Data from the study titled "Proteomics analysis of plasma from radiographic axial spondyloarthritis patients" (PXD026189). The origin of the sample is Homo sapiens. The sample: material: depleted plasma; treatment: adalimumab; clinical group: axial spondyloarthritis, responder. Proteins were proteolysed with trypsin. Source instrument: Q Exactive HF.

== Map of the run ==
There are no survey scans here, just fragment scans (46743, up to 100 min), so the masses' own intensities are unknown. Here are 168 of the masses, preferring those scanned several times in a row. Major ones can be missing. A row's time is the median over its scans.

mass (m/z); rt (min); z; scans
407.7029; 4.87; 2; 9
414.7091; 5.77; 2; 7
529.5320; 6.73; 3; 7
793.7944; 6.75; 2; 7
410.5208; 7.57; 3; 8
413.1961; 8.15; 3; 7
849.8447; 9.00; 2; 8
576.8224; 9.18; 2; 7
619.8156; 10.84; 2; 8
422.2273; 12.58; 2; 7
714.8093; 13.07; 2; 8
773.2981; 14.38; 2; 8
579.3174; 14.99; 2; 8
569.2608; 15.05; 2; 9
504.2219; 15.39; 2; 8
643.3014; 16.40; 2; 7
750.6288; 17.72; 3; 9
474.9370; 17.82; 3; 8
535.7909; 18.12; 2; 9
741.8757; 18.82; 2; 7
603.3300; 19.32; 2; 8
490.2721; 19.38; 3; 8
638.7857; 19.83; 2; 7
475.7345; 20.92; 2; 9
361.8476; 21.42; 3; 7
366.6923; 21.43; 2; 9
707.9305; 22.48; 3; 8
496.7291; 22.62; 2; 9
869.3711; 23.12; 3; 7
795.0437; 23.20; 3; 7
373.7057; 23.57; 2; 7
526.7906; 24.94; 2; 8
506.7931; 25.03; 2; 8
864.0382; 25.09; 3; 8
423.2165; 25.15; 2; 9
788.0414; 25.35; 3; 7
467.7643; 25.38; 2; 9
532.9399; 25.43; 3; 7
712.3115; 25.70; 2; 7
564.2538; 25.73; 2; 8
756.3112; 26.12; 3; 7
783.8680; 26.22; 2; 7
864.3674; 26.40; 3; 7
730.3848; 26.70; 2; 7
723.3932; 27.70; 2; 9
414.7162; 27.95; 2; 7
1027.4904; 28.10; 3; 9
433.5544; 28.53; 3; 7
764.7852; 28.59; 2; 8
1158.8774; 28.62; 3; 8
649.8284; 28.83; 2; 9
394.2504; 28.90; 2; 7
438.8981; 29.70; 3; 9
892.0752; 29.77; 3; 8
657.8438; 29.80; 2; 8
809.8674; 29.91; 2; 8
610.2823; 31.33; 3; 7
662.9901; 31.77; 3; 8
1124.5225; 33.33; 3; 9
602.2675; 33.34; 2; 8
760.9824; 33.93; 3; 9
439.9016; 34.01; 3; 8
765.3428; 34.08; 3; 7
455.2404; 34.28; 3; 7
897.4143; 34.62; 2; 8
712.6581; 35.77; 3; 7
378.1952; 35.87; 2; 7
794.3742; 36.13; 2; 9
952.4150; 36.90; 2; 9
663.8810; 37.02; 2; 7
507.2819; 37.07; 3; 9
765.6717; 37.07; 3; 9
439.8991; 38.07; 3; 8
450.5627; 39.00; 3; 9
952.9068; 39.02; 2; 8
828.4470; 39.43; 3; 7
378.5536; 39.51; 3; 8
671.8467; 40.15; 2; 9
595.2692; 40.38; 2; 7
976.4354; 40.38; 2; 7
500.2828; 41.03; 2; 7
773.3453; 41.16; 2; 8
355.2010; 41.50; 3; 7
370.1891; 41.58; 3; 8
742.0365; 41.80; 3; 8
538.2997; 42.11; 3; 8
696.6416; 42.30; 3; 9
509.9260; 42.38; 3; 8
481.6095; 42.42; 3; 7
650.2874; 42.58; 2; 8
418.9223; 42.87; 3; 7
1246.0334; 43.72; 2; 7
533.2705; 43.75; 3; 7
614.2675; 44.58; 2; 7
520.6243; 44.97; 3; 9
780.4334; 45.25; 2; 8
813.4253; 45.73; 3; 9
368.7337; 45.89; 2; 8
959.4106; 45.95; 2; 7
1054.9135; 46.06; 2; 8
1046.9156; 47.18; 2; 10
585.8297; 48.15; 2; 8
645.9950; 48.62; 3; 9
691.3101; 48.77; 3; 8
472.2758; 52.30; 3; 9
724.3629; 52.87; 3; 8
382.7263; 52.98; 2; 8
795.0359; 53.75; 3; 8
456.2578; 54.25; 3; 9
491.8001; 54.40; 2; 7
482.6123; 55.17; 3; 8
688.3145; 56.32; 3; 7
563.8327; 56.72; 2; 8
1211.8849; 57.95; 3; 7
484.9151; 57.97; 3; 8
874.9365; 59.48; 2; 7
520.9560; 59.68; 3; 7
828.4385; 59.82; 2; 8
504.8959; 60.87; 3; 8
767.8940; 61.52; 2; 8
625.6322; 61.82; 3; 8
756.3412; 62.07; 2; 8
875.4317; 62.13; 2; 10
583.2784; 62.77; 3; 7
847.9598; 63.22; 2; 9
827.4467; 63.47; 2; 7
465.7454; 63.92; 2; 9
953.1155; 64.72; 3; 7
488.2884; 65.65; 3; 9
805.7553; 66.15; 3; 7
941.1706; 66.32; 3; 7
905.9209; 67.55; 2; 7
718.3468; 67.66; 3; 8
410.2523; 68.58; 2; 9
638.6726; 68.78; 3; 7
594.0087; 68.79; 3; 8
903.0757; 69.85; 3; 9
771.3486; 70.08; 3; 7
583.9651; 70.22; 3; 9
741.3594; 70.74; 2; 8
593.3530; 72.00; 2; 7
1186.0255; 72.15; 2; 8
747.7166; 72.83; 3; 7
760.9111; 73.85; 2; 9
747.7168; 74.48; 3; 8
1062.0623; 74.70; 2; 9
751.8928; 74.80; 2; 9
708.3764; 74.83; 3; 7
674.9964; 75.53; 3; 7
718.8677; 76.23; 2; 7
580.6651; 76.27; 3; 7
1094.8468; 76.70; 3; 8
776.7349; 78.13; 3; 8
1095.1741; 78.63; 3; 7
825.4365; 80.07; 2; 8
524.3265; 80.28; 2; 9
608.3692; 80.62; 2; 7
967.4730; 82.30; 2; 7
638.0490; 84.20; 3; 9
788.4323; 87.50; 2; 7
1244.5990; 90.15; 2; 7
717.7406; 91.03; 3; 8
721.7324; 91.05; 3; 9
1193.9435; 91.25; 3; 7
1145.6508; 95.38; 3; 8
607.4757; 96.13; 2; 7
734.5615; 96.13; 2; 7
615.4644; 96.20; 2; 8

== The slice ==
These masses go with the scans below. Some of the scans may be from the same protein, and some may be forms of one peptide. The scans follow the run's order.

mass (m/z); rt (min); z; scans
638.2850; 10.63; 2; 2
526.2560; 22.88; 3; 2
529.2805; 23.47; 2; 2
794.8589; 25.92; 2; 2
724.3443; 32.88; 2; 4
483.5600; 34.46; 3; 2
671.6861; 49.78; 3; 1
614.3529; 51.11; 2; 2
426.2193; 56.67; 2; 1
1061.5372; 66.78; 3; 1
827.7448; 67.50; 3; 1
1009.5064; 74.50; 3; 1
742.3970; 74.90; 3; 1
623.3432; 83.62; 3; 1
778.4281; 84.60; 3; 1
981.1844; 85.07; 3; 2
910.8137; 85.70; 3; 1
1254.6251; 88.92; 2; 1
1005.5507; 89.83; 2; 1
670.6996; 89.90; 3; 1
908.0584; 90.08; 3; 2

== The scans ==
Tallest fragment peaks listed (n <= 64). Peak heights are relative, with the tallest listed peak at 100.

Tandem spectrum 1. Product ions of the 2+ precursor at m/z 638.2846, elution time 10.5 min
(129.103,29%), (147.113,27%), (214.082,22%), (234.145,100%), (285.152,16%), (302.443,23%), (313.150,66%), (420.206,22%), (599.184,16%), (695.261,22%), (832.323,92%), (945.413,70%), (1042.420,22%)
Fragment matches:
mz,ion
147.113,y1
234.145,y2
420.206,y4
695.261,y6
832.323,y7
945.413,y8
1042.420,b10
129.103,y1-H2O
214.082,b3-H2O
313.150,b4-H2O
Putative peptide: GSSVIHC[Carbamidomethyl]DADSK
Chance of being right: 0.99
From: C4b-binding protein alpha chain (C4BPA, P04003)

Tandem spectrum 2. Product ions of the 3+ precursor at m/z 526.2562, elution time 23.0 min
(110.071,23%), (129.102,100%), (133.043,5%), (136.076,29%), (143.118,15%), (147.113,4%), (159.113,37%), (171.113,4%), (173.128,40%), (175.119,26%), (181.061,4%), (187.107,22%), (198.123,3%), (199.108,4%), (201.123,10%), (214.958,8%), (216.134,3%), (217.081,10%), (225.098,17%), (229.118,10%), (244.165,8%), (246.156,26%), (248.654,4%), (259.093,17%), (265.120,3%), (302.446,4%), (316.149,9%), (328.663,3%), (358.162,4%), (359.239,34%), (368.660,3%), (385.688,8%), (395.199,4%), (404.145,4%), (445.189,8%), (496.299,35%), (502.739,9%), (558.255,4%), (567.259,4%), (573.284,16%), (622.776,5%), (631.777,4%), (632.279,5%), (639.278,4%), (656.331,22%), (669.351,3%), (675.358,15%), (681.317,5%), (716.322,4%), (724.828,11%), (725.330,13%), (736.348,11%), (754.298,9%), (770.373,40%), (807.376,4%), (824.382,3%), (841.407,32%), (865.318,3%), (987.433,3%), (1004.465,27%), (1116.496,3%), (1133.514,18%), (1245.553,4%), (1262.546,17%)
Fragment matches: nothing assigned
Putative peptide: none found

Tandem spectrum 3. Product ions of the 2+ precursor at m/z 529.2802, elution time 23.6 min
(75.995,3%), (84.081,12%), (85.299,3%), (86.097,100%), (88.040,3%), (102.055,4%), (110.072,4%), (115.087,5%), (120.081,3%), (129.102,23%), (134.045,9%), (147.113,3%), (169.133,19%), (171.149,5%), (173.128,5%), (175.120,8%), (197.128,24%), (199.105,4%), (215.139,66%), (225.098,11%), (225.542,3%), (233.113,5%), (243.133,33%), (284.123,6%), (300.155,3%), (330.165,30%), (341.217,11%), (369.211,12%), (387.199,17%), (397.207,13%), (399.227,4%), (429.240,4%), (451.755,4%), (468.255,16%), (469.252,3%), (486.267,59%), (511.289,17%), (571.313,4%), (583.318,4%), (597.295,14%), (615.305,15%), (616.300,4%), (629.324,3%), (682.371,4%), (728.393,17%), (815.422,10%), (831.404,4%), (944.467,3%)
Fragment matches:
mz,ion
134.045,y1
233.113,y2
330.165,y3
429.240,y4
815.422,y8
944.467,y9
243.133,b2
300.155,b3
629.324,b6
728.393,b7
215.139,a2
169.133,internal VP-CO
197.128,internal VP
387.199,internal GSNK
84.081,Imm-K-NH3
86.097,Imm-L/I
88.040,Imm-D
102.055,Imm-E
Putative peptide: IEGSNKVPVD
Chance of being right: 0.99
From: Gelsolin (GSN, P06396)

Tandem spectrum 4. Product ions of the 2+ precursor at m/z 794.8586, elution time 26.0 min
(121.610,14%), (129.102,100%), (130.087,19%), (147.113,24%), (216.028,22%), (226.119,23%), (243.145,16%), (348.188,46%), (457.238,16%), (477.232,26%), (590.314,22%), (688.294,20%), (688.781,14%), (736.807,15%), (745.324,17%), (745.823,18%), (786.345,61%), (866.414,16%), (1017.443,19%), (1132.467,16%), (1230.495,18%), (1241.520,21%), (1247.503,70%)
Fragment matches:
mz,ion
147.113,y1
348.188,y3
477.232,y4
590.314,y5
866.414,y7
1017.443,y8
1132.467,y9
1247.503,y10
688.294,y11^2
745.324,y12^2
457.238,b4
1241.520,b10
129.102,y1-H2O
130.087,y1-NH3
243.145,y2-H2O
1230.495,y10-NH3
736.807,y12-NH3^2
786.345,p-NH3^2
745.823,y12^2 isotope
Putative peptide: VNKDDEEFIESNK with a sodium ion in place of a proton (+21.982 Da); the site is not settled
Chance of being right: 0.90
From: Ceruloplasmin (CP, P00450)

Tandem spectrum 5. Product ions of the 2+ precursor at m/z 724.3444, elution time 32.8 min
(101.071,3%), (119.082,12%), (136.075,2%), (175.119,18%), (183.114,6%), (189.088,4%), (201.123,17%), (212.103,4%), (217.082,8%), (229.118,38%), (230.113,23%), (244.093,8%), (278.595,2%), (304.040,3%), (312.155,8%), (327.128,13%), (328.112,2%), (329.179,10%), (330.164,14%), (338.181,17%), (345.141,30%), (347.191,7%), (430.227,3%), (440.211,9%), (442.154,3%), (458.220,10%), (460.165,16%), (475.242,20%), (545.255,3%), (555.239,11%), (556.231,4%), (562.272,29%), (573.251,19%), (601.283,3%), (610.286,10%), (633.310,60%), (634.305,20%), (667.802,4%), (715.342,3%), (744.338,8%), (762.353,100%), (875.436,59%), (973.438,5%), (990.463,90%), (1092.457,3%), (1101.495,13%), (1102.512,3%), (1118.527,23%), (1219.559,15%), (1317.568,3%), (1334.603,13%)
Fragment matches:
mz,ion
175.119,y1
338.181,y2
475.242,y3
562.272,y4
633.310,y5
762.353,y6
875.436,y7
990.463,y8
1118.527,y9
1219.559,y10
610.286,y10^2
1334.603,y11
667.802,y11^2
229.118,b2
330.164,b3
458.220,b4
573.251,b5
973.438,b9
744.338,y6-H2O
1101.495,y9-NH3
601.283,y10-H2O^2
1317.568,y11-NH3
312.155,b3-H2O
440.211,b4-H2O
555.239,b5-H2O
556.231,b5-NH3
201.123,a2
430.227,a4
545.255,a5
715.342,p-H2O^2
189.088,internal DT-CO
212.103,internal TQ-H2O
217.082,internal DT
230.113,internal TQ
244.093,internal QD
327.128,internal DTQ-H2O
345.141,internal DTQ
460.165,internal DTQD
101.071,Imm-Q
136.075,Imm-Y
Putative peptide: IDTQDIEASHYR
Chance of being right: 0.99
From: Complement C5 (C5, P01031)

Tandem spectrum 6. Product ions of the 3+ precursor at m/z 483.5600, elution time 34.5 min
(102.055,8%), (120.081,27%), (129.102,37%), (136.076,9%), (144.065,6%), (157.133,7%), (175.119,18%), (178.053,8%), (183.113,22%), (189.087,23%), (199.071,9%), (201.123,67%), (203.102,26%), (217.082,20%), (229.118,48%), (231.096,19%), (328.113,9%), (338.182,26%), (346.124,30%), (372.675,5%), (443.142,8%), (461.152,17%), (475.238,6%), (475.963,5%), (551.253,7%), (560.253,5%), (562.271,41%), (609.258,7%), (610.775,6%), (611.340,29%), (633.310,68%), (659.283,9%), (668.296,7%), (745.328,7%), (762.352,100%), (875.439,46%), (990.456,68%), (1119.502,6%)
Compared with scan 5, the neutral mass is about 0.98 Da heavier. Shared peaks include that scan's y1, y2, y3, y4, y5, y6, y7 and y8. Shifted by that mass, divided by the ion's charge: scan 5's y9 to 1119.502, y10^2 to 610.775, y11^2 to 668.296.
Fragment matches:
mz,ion
175.119,y1
338.182,y2
475.238,y3
562.271,y4
633.310,y5
762.352,y6
875.439,y7
990.456,y8
1119.502,y9
560.253,y9^2
610.775,y10^2
668.296,y11^2
229.118,b2
745.328,y6-NH3
372.675,y6-H2O^2
551.253,y9-H2O^2
659.283,y11-H2O^2
201.123,a2
189.087,internal DT-CO
199.071,internal DT-H2O
203.102,internal TQ[Deamidated]-CO
217.082,internal DT
231.096,internal TQ[Deamidated]
328.113,internal DTQ[Deamidated]-H2O
346.124,internal DTQ[Deamidated]
461.152,internal DTQ[Deamidated]D
102.055,Imm-E
136.076,Imm-Y
Putative peptide: IDTQ[Deamidated]DIEASHYR
Chance of being right: 0.99
From: Complement C5 (C5, P01031)

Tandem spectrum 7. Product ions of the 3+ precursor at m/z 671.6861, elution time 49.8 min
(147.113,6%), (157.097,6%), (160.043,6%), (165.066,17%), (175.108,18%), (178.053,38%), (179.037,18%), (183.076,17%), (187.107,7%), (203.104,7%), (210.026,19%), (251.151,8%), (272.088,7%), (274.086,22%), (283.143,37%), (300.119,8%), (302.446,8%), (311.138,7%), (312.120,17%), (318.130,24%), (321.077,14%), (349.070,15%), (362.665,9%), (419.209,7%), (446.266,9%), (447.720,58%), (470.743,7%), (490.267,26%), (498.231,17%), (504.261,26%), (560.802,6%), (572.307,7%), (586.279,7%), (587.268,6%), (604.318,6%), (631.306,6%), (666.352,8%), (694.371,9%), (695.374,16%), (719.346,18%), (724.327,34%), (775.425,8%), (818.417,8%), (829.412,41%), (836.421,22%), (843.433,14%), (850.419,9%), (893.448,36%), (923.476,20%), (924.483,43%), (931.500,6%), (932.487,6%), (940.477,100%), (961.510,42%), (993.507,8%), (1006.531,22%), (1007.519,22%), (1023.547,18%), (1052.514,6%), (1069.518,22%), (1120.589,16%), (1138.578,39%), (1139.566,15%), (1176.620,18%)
Fragment matches:
mz,ion
175.108,y2
498.231,y5
836.421,y8
893.448,y9
1006.531,y10
587.268,b5
724.327,b6
362.665,b6^2
419.209,b7^2
447.720,b8^2
1007.519,b9
504.261,b9^2
1120.589,b10
560.802,b10^2
157.097,y2-H2O
818.417,y8-H2O
Putative peptide: KAEEEHLGILGPQLHADVG
Chance of being right: 0.99
From: Ceruloplasmin (CP, P00450)

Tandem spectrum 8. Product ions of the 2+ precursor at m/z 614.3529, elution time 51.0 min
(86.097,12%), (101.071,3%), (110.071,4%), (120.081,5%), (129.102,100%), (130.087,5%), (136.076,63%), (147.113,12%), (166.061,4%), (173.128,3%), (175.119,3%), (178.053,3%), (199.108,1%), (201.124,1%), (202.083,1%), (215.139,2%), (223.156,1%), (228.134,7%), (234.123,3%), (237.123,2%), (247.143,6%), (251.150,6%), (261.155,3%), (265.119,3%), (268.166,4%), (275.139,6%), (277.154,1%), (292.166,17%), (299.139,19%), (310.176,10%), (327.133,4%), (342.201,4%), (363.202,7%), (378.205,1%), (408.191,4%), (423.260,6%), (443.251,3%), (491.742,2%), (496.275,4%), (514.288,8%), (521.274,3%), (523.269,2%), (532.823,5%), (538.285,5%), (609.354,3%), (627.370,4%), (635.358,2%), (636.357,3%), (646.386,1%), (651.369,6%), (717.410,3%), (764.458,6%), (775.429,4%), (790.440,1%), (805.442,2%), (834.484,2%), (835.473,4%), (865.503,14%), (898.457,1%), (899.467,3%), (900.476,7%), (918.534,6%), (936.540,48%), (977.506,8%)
Fragment matches:
mz,ion
147.113,y1
310.176,y2
423.260,y3
538.285,y4
651.369,y5
764.458,y6
865.503,y7
936.540,y8
532.823,y9^2
292.166,b2
363.202,b3
805.442,b7
918.534,b8
129.102,y1-H2O
130.087,y1-NH3
275.139,b2-NH3
215.139,internal TL
277.154,internal IY
342.201,internal LLD
443.251,internal TLLD
86.097,Imm-L/I
136.076,Imm-Y
Putative peptide: YKATLLDIYK
Chance of being right: 0.99
From: Complement C5 (C5, P01031)

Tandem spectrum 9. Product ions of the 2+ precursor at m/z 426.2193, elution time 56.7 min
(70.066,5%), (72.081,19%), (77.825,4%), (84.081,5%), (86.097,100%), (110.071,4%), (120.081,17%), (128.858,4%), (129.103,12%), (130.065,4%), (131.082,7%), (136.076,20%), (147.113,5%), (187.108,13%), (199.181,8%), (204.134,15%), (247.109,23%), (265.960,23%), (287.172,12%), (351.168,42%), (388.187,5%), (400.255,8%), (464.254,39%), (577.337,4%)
Fragment matches:
mz,ion
147.113,y1
204.134,y2
351.168,y3
464.254,y4
577.337,y5
388.187,b3
129.103,y1-H2O
187.108,y2-NH3
287.172,y3-CH4SO
400.255,y4-CH4SO
247.109,a2
84.081,Imm-K-NH3
86.097,Imm-L/I
136.076,Imm-Y
Putative peptide: [Gln->pyro-Glu]-QYLIM[Oxidation]GK
Chance of being right: 0.99
From: Complement C5 (C5, P01031)

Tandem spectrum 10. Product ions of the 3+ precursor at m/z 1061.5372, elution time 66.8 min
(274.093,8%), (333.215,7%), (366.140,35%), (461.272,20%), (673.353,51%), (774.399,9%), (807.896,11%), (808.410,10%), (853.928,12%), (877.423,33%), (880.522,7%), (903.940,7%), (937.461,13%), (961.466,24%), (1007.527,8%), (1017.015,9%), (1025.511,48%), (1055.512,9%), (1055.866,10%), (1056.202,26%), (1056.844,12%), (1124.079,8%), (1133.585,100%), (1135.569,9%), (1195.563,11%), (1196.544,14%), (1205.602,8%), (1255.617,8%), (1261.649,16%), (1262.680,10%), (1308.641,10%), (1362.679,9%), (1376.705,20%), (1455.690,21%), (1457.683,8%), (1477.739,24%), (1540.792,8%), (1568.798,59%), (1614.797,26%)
Fragment matches:
mz,ion
333.215,y3
461.272,y4
673.353,y6
774.399,y7
937.461,y8
1133.585,y10
1376.705,y12
1477.739,y13
1614.797,y14
807.896,y14^2
877.423,b7
1195.563,b10
1308.641,b11
1455.690,b12
1568.798,b13
903.940,b15^2
961.466,b16^2
1025.511,b17^2
1255.617,b21^2
1017.015,b17-NH3^2
1540.792,a13
1055.866,p-NH3^3
1056.202,p-NH3^3 isotope
Putative peptide: RMPITYDNGFLFIHTDKPVYTPDQSVK
Chance of being right: 0.99
From: Complement C5 (C5, P01031)

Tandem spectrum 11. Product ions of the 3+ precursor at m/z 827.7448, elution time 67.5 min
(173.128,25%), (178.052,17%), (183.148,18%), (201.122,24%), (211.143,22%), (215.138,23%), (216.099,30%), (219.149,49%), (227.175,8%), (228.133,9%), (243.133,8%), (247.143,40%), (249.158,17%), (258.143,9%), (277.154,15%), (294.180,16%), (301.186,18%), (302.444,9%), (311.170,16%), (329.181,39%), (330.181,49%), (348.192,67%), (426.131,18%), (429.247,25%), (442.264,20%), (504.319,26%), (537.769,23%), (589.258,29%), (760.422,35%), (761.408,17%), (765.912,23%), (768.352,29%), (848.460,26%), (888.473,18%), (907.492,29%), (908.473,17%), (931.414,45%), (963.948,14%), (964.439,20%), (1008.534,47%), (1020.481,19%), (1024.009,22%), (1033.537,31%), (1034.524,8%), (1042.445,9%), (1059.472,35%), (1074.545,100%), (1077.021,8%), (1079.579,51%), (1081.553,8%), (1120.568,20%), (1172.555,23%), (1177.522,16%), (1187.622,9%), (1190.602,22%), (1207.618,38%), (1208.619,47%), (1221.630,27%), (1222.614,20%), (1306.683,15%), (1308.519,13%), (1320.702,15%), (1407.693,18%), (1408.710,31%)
Fragment matches:
mz,ion
294.180,y2
504.319,y4
848.460,y8
1074.545,y10
537.769,y10^2
1187.622,y11
426.131,b3
1407.693,b12
277.154,y2-NH3
1177.522,b10-H2O
589.258,b10-H2O^2
Putative peptide: M[Oxidation]DYPKQTQ[Deamidated]VSVLPEGGETPLFK
Chance of being right: 0.35
Next best: M[Oxidation]DYPKQ[Deamidated]TQVSVLPEGGETPLFK - 0.30; NTLIIYLDKVSHSEDDC[Carbamidomethyl]LAFK - 0.05; anything else - 0.30
From: Gelsolin (GSN, P06396), if the peptide is right

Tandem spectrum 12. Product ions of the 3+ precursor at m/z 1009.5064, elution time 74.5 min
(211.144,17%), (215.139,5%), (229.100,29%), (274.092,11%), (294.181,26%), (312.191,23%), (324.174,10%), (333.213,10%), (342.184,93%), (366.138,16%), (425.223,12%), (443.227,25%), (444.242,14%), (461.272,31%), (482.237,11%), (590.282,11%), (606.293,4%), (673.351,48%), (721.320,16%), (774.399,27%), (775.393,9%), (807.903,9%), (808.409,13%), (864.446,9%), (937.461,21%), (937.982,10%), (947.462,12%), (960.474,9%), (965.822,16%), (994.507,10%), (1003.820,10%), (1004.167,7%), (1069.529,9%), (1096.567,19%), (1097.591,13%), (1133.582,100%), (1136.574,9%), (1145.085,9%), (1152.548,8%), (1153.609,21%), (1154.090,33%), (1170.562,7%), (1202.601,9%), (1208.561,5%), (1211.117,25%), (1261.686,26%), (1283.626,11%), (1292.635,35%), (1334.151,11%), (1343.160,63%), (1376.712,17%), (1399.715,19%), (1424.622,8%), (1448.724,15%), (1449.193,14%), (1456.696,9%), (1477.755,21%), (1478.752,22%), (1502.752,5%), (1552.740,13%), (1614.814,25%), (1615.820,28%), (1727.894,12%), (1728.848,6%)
Relative to scan 10, the neutral mass is about 156.09 Da lighter. Recurring here: that scan's y6, y7, y8, y10, y12, y13, y14 and y14^2. Moved by the same mass, divided by the ion's charge: that scan's b7 to 721.320 (b6 here), b11 to 1152.548 (b10 here), b17^2 to 947.462 (b16^2 here).
Fragment matches:
mz,ion
333.213,y3
461.272,y4
673.351,y6
774.399,y7
937.461,y8
1133.582,y10
1261.686,y11
1376.712,y12
1477.755,y13
1614.814,y14
807.903,y14^2
1727.894,y15
864.446,y15^2
937.982,y16^2
1096.567,y19^2
1153.609,y20^2
1211.117,y21^2
1292.635,y22^2
1343.160,y23^2
1399.715,y24^2
965.822,y25^3
229.100,b2
342.184,b3
443.227,b4
606.293,b5
721.320,b6
1152.548,b10
947.462,b16^2
1283.626,b22^2
444.242,y4-NH3
1145.085,y20-NH3^2
1202.601,y21-NH3^2
1334.151,y23-H2O^2
324.174,b3-H2O
425.223,b4-H2O
1003.820,p-NH3^3
211.144,internal PI
215.139,internal IT
294.181,internal PIT-H2O
312.191,internal PIT
482.237,internal HTDK
590.282,internal PITYD
808.409,y14^2 isotope
1478.752,y13 isotope
1615.820,y14 isotope
Putative peptide: MPITYDNGFLFIHTDKPVYTPDQSVK
Chance of being right: 0.99
From: Complement C5 (C5, P01031)

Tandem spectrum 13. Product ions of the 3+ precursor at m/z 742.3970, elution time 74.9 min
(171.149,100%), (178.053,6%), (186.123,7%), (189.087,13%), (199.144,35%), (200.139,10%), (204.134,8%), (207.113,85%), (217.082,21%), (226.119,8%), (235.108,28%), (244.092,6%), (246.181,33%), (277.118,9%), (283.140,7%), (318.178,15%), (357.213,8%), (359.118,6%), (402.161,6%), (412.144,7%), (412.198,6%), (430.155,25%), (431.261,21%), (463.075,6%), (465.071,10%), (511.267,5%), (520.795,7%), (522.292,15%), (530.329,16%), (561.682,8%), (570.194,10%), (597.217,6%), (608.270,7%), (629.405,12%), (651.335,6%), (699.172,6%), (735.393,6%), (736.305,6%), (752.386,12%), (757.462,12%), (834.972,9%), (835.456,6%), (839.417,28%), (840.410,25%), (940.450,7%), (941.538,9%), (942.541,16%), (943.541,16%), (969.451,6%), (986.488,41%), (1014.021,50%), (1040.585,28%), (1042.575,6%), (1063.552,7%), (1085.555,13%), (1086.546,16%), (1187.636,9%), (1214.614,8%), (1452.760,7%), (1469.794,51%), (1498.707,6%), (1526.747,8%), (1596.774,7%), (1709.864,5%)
Fragment matches:
mz,ion
204.134,y2
318.178,y3
431.261,y4
530.329,y5
629.405,y6
757.462,y7
943.541,y8
1040.585,y9
520.795,y9^2
1187.636,y10
1469.794,y13
735.393,y13^2
834.972,y15^2
1014.021,y19^2
1063.552,y20^2
199.144,b2
1596.774,b15
186.123,y2-H2O
1452.760,y13-NH3
839.417,b16-H2O^2
171.149,a2
200.139,internal AK
244.092,internal GGE
283.140,internal PGQ
359.118,internal GGED
412.198,internal PWQ
511.267,internal PWQV
Putative peptide: VVGGEDAKPGQFPWQVVLNGK
Chance of being right: 0.99
From: Coagulation factor IX (F9, P00740)

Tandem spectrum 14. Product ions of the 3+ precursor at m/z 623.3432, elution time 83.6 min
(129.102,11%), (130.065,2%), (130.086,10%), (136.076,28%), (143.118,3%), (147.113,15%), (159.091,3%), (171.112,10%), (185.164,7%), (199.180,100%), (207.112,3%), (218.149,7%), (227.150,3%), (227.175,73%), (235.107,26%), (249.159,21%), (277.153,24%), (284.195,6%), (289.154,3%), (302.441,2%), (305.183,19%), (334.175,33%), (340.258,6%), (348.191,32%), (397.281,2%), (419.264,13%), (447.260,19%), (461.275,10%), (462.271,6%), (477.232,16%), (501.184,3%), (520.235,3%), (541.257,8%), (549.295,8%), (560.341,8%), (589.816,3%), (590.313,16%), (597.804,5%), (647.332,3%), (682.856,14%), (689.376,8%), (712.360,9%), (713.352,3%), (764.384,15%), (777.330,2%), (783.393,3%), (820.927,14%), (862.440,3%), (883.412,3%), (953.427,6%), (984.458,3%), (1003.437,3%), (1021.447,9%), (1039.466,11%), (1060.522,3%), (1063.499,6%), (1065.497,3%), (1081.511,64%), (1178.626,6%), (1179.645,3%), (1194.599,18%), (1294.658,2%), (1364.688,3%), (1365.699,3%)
Fragment matches:
mz,ion
147.113,y1
1178.626,y10
589.816,y10^2
764.384,y13^2
820.927,y14^2
227.175,b2
340.258,b3
397.281,b4
560.341,b5
689.376,b6
129.102,y1-H2O
130.086,y1-NH3
199.180,a2
284.195,internal LIG
334.175,internal IGY
447.260,internal LIGY
136.076,Imm-Y
159.091,Imm-W
590.313,y10^2 isotope
Putative peptide: LLIGYENGTVVFWDLK as its M+1 isotope
Chance of being right: 0.45
Next best: anything else - 0.55
From: Syntaxin-binding protein 5-like (STXBP5L, Q9Y2K9), if the peptide is right

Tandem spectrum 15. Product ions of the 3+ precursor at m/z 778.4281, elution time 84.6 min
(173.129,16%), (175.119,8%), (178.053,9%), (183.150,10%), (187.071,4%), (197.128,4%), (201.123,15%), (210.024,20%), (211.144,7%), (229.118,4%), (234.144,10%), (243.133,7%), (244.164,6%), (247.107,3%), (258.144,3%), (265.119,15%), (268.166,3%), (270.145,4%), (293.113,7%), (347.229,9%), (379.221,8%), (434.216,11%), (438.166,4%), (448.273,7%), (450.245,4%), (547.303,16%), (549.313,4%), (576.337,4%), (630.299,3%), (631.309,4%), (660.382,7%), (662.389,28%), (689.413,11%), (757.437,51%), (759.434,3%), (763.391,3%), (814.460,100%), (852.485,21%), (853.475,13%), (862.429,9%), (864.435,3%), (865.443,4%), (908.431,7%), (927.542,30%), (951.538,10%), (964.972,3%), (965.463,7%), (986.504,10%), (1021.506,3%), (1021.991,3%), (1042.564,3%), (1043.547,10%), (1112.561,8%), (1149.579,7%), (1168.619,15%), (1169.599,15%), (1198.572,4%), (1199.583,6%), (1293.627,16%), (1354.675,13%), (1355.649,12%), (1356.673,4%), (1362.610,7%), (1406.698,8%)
Fragment matches:
mz,ion
175.119,y1
434.216,y3
547.303,y4
660.382,y5
757.437,y6
379.221,y6^2
814.460,y7
927.542,y8
852.485,y15^2
630.299,b6
986.504,b9
1149.579,b10
1293.627,b12
1406.698,b13
270.145,b3-H2O
173.129,internal TV-CO
183.150,internal PL-CO
201.123,internal TV
211.144,internal PL
229.118,internal DL
258.144,internal SGL
268.166,internal IGP
Putative peptide: STVDQVKDLYSGLIGPLIVC[Carbamidomethyl]R
Chance of being right: 0.90
From: Ceruloplasmin (CP, P00450)

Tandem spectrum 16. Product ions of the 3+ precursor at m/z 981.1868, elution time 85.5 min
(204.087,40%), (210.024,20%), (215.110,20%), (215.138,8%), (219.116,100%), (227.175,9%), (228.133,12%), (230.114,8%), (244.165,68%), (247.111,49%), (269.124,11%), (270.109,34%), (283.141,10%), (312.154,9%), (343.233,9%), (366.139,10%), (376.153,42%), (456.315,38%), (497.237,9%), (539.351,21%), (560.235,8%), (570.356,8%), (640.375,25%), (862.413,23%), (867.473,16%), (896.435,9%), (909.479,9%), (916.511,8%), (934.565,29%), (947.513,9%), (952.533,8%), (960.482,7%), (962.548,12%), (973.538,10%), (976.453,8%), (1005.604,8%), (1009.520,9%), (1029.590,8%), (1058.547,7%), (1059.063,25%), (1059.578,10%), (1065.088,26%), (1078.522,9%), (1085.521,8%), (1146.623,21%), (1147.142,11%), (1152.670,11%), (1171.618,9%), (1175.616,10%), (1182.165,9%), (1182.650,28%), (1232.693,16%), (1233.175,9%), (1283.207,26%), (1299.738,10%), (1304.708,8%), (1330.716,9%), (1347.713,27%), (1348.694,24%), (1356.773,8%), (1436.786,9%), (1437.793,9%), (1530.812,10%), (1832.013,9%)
Fragment matches:
mz,ion
456.315,y4
570.356,y5
947.513,y8
1175.616,y10
1832.013,y16
916.511,y16^2
1029.590,y18^2
1065.088,y19^2
1146.623,y20^2
1182.165,y21^2
1232.693,y22^2
1283.207,y23^2
1347.713,y24^2
247.111,b2
376.153,b3
312.154,b3-CH4SO
560.235,b5-H2O
219.116,a2
Putative peptide: M[Oxidation]VETTAYALLTSLNLKDIN[Deamidated]YVNPVIK as its M+1 isotope
Chance of being right: 0.80
Next best: anything else - 0.20
From: Complement C5 (C5, P01031), if the peptide is right

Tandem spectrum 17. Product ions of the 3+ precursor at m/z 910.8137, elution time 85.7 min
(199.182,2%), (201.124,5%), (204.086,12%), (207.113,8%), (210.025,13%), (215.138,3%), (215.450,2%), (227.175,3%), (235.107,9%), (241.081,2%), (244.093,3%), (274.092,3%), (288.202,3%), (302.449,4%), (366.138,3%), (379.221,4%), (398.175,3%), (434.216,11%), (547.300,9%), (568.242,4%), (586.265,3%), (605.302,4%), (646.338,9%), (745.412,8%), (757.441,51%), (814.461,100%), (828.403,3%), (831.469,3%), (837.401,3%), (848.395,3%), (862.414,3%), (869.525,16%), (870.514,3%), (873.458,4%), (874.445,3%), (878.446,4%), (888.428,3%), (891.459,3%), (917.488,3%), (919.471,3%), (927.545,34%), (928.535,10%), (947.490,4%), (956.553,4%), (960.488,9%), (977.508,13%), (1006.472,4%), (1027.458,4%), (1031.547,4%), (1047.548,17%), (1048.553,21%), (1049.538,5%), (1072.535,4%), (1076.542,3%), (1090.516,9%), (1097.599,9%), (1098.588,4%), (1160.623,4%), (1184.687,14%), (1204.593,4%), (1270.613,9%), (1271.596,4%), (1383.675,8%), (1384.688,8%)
Relative to scan 15, this peptide measures about 397.16 Da heavier. Shared peaks include scan 15's y3, y4, y6, y6^2, y7 and y8. Shifted by that mass: that scan's b6 to 1027.458 (b9 here), b9 to 1383.675 (b12 here).
Fragment matches:
mz,ion
434.216,y3
547.300,y4
757.441,y6
379.221,y6^2
814.461,y7
927.545,y8
1184.687,y11
235.107,b2
398.175,b3
1027.458,b9
1270.613,b11
1383.675,b12
568.242,b5-H2O
837.401,b15-NH3^2
207.113,a2
199.182,internal LI-CO
201.124,internal TV
227.175,internal LI
244.093,internal DQ
1384.688,b12 isotope
Putative peptide: AYYSTVDQVKDLYSGLIGPLIVC[Carbamidomethyl]R
Chance of being right: 0.90
From: Ceruloplasmin (CP, P00450)

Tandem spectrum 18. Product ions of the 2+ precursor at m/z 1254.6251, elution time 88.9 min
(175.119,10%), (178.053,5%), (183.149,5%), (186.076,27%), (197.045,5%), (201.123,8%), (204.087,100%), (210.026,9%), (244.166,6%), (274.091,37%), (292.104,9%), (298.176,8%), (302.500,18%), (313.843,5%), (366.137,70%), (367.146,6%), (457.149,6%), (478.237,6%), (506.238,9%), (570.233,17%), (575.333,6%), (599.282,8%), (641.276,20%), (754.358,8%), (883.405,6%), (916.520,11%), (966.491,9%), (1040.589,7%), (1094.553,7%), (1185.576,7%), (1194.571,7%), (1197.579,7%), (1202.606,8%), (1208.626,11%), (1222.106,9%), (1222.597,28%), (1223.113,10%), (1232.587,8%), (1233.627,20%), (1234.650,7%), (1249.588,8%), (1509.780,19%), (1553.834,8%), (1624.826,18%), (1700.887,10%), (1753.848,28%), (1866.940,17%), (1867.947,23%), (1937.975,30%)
Fragment matches:
mz,ion
175.119,y1
575.333,y4
916.520,y7
1233.627,y10
1509.780,y12
1624.826,y13
1753.848,y14
1866.940,y15
1937.975,y16
1094.553,y18^2
457.149,b4
570.233,b5
641.276,b6
754.358,b7
883.405,b8
506.238,b5-CH4SO
1222.106,p-CH4SO^2
1867.947,y15 isotope
Putative peptide: M[Oxidation]GDHLALEDYLTTDLVETWLR as its M+1 isotope
Chance of being right: 0.90
From: Protein Z-dependent protease inhibitor (SERPINA10, Q9UK55)

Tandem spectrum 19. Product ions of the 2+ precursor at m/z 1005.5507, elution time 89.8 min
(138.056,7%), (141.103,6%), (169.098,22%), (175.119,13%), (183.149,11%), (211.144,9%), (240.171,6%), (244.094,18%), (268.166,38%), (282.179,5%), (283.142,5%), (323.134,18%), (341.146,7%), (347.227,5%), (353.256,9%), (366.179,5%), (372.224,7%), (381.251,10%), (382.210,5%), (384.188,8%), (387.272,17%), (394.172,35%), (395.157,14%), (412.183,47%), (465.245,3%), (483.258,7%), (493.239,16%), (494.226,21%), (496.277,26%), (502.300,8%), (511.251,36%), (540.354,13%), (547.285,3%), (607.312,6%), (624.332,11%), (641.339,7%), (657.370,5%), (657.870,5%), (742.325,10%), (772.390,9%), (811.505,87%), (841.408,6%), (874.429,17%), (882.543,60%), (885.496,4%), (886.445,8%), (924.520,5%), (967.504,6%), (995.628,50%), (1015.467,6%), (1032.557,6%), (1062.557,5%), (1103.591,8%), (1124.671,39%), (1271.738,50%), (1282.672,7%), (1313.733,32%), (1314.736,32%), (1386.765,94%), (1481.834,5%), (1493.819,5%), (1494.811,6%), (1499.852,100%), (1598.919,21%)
Fragment matches:
mz,ion
175.119,y1
387.272,y3
502.300,y4
811.505,y7
882.543,y8
995.628,y9
1124.671,y10
1271.738,y11
1386.765,y12
1499.852,y13
1598.919,y14
244.094,b2
341.146,b3
412.183,b4
511.251,b5
624.332,b6
1015.467,b9
1481.834,y13-H2O
323.134,b3-H2O
394.172,b4-H2O
395.157,b4-NH3
493.239,b5-H2O
494.226,b5-NH3
607.312,b6-NH3
384.188,a4
483.258,a5
141.103,internal PA-CO
169.098,internal PA
183.149,internal PI-CO
211.144,internal PI
268.166,internal PAV
283.142,internal NPA
381.251,internal PAVI
382.210,internal NPAV
496.277,internal PAVID
Putative peptide: ENPAVIDFELAPIVDLVR
Chance of being right: 0.99
From: Complement component C6 (C6, P13671)

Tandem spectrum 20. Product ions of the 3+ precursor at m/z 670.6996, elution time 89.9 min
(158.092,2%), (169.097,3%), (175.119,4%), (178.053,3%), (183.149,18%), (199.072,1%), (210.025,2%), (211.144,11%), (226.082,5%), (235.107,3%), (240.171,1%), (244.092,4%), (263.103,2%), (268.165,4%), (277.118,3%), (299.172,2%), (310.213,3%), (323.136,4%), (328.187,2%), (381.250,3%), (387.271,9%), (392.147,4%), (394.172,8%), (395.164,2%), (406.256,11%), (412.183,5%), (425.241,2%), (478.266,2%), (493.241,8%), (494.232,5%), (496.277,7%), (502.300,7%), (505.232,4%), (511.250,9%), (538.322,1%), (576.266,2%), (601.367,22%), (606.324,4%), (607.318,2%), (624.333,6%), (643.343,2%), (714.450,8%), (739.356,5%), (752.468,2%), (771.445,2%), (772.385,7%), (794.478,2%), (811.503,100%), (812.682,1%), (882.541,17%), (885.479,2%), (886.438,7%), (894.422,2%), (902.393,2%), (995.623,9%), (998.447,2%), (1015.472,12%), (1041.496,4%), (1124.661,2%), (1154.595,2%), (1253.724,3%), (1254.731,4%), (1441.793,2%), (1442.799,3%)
The same neutral mass as scan 19, at another charge and at about the same time. The peaks in common include scan 19's b9, y1, y3, y4, y7, y8, y9 and y10.
Fragment matches:
mz,ion
175.119,y1
387.271,y3
502.300,y4
601.367,y5
714.450,y6
811.503,y7
406.256,y7^2
882.541,y8
995.623,y9
1124.661,y10
244.092,b2
412.183,b4
511.250,b5
624.333,b6
739.356,b7
886.438,b8
1015.472,b9
158.092,y1-NH3
794.478,y7-NH3
1253.724,y11-H2O
226.082,b2-H2O
323.136,b3-H2O
394.172,b4-H2O
493.241,b5-H2O
606.324,b6-H2O
998.447,b9-NH3
169.097,internal PA
183.149,internal PI-CO
211.144,internal PI
235.107,internal DF-CO
263.103,internal DF
268.165,internal PAV
277.118,internal FE
310.213,internal PIV
328.187,internal VID
381.250,internal PAVI
392.147,internal DFE
425.241,internal PIVD
496.277,internal PAVID
505.232,internal IDFE
538.322,internal PIVDL
643.343,internal PAVIDF
1254.731,y11-H2O isotope
Putative peptide: ENPAVIDFELAPIVDLVR
Chance of being right: 0.99
From: Complement component C6 (C6, P13671)

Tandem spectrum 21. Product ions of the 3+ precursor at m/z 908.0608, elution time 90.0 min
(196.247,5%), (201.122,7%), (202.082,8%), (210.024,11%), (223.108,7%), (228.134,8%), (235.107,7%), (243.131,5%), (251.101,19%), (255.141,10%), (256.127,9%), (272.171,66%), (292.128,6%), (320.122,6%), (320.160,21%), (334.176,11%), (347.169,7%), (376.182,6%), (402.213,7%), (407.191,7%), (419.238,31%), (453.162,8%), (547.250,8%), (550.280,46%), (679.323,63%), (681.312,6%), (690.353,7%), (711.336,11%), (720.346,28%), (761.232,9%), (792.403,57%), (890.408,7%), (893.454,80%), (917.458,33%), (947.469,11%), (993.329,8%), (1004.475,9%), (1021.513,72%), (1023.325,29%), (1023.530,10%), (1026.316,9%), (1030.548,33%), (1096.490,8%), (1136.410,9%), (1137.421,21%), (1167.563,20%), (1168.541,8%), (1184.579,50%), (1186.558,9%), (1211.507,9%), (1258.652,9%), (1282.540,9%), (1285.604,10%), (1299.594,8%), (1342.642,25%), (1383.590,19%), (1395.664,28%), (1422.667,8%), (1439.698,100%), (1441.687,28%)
Fragment matches:
mz,ion
272.171,y2
419.238,y3
550.280,y4
679.323,y5
792.403,y6
893.454,y7
1021.513,y8
1184.579,y9
1342.642,y11
1439.698,y12
720.346,y12^2
320.160,b3
407.191,b4
761.232,b7
1023.325,b9
1136.410,b10
255.141,y2-NH3
402.213,y3-NH3
1004.475,y8-NH3
1422.667,y12-NH3
223.108,internal YS-CO
243.131,internal LE
251.101,internal YS
256.127,internal PGT
292.128,internal YQ
547.250,internal PGTYQ
Putative peptide: GVYSSDVFDIFPGTYQTLEMFPR with an iron(III) ion in place of three protons (+52.911 Da) (unlocalised)
Chance of being right: 0.90
From: Ceruloplasmin (CP, P00450)

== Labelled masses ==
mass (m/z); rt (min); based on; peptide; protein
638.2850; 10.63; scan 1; GSSVIHC[Carbamidomethyl]DADSK; C4BPA
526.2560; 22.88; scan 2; no label; -
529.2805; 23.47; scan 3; IEGSNKVPVD; GSN
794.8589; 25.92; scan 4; VNKDDEEFIESNK with a sodium ion in place of a proton (+21.982 Da) (unlocalised); CP
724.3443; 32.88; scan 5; IDTQDIEASHYR; C5
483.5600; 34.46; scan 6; IDTQ[Deamidated]DIEASHYR; C5
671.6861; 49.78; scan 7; KAEEEHLGILGPQLHADVG; CP
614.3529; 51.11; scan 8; YKATLLDIYK; C5
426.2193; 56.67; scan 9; [Gln->pyro-Glu]-QYLIM[Oxidation]GK; C5
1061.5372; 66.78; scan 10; RMPITYDNGFLFIHTDKPVYTPDQSVK; C5
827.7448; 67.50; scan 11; M[Oxidation]DYPKQTQ[Deamidated]VSVLPEGGETPLFK (only a guess); GSN, if the peptide is right
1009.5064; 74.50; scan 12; MPITYDNGFLFIHTDKPVYTPDQSVK; C5
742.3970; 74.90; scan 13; VVGGEDAKPGQFPWQVVLNGK; F9
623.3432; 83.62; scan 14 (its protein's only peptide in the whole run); LLIGYENGTVVFWDLK as its M+1 isotope (only a guess); STXBP5L, if the peptide is right (rests on one peptide)
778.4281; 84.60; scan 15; STVDQVKDLYSGLIGPLIVC[Carbamidomethyl]R; CP
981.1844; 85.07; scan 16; M[Oxidation]VETTAYALLTSLNLKDIN[Deamidated]YVNPVIK as its M+1 isotope (uncertain); C5, if the peptide is right
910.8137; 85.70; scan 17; AYYSTVDQVKDLYSGLIGPLIVC[Carbamidomethyl]R; CP
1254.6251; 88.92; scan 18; M[Oxidation]GDHLALEDYLTTDLVETWLR as its M+1 isotope; SERPINA10
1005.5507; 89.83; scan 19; ENPAVIDFELAPIVDLVR; C6
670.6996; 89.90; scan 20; ENPAVIDFELAPIVDLVR; C6
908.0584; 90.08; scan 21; GVYSSDVFDIFPGTYQTLEMFPR with an iron(III) ion in place of three protons (+52.911 Da) (unlocalised); CP

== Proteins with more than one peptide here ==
- Scans 4, 7, 15, 17 and 21: 5 peptides of Ceruloplasmin (CP, P00450). These scans cover residues 799-817, 878-901, 945-957 and 1009-1031 of its 1065 residues.
- Scans 5, 6, 8, 9, 10 and 12: 5 peptides of Complement C5 (C5, P01031). These scans cover residues 116-142, 1381-1392, 1577-1586 and 1616-1622 of its 1676 residues. Scan 16 may belong here too.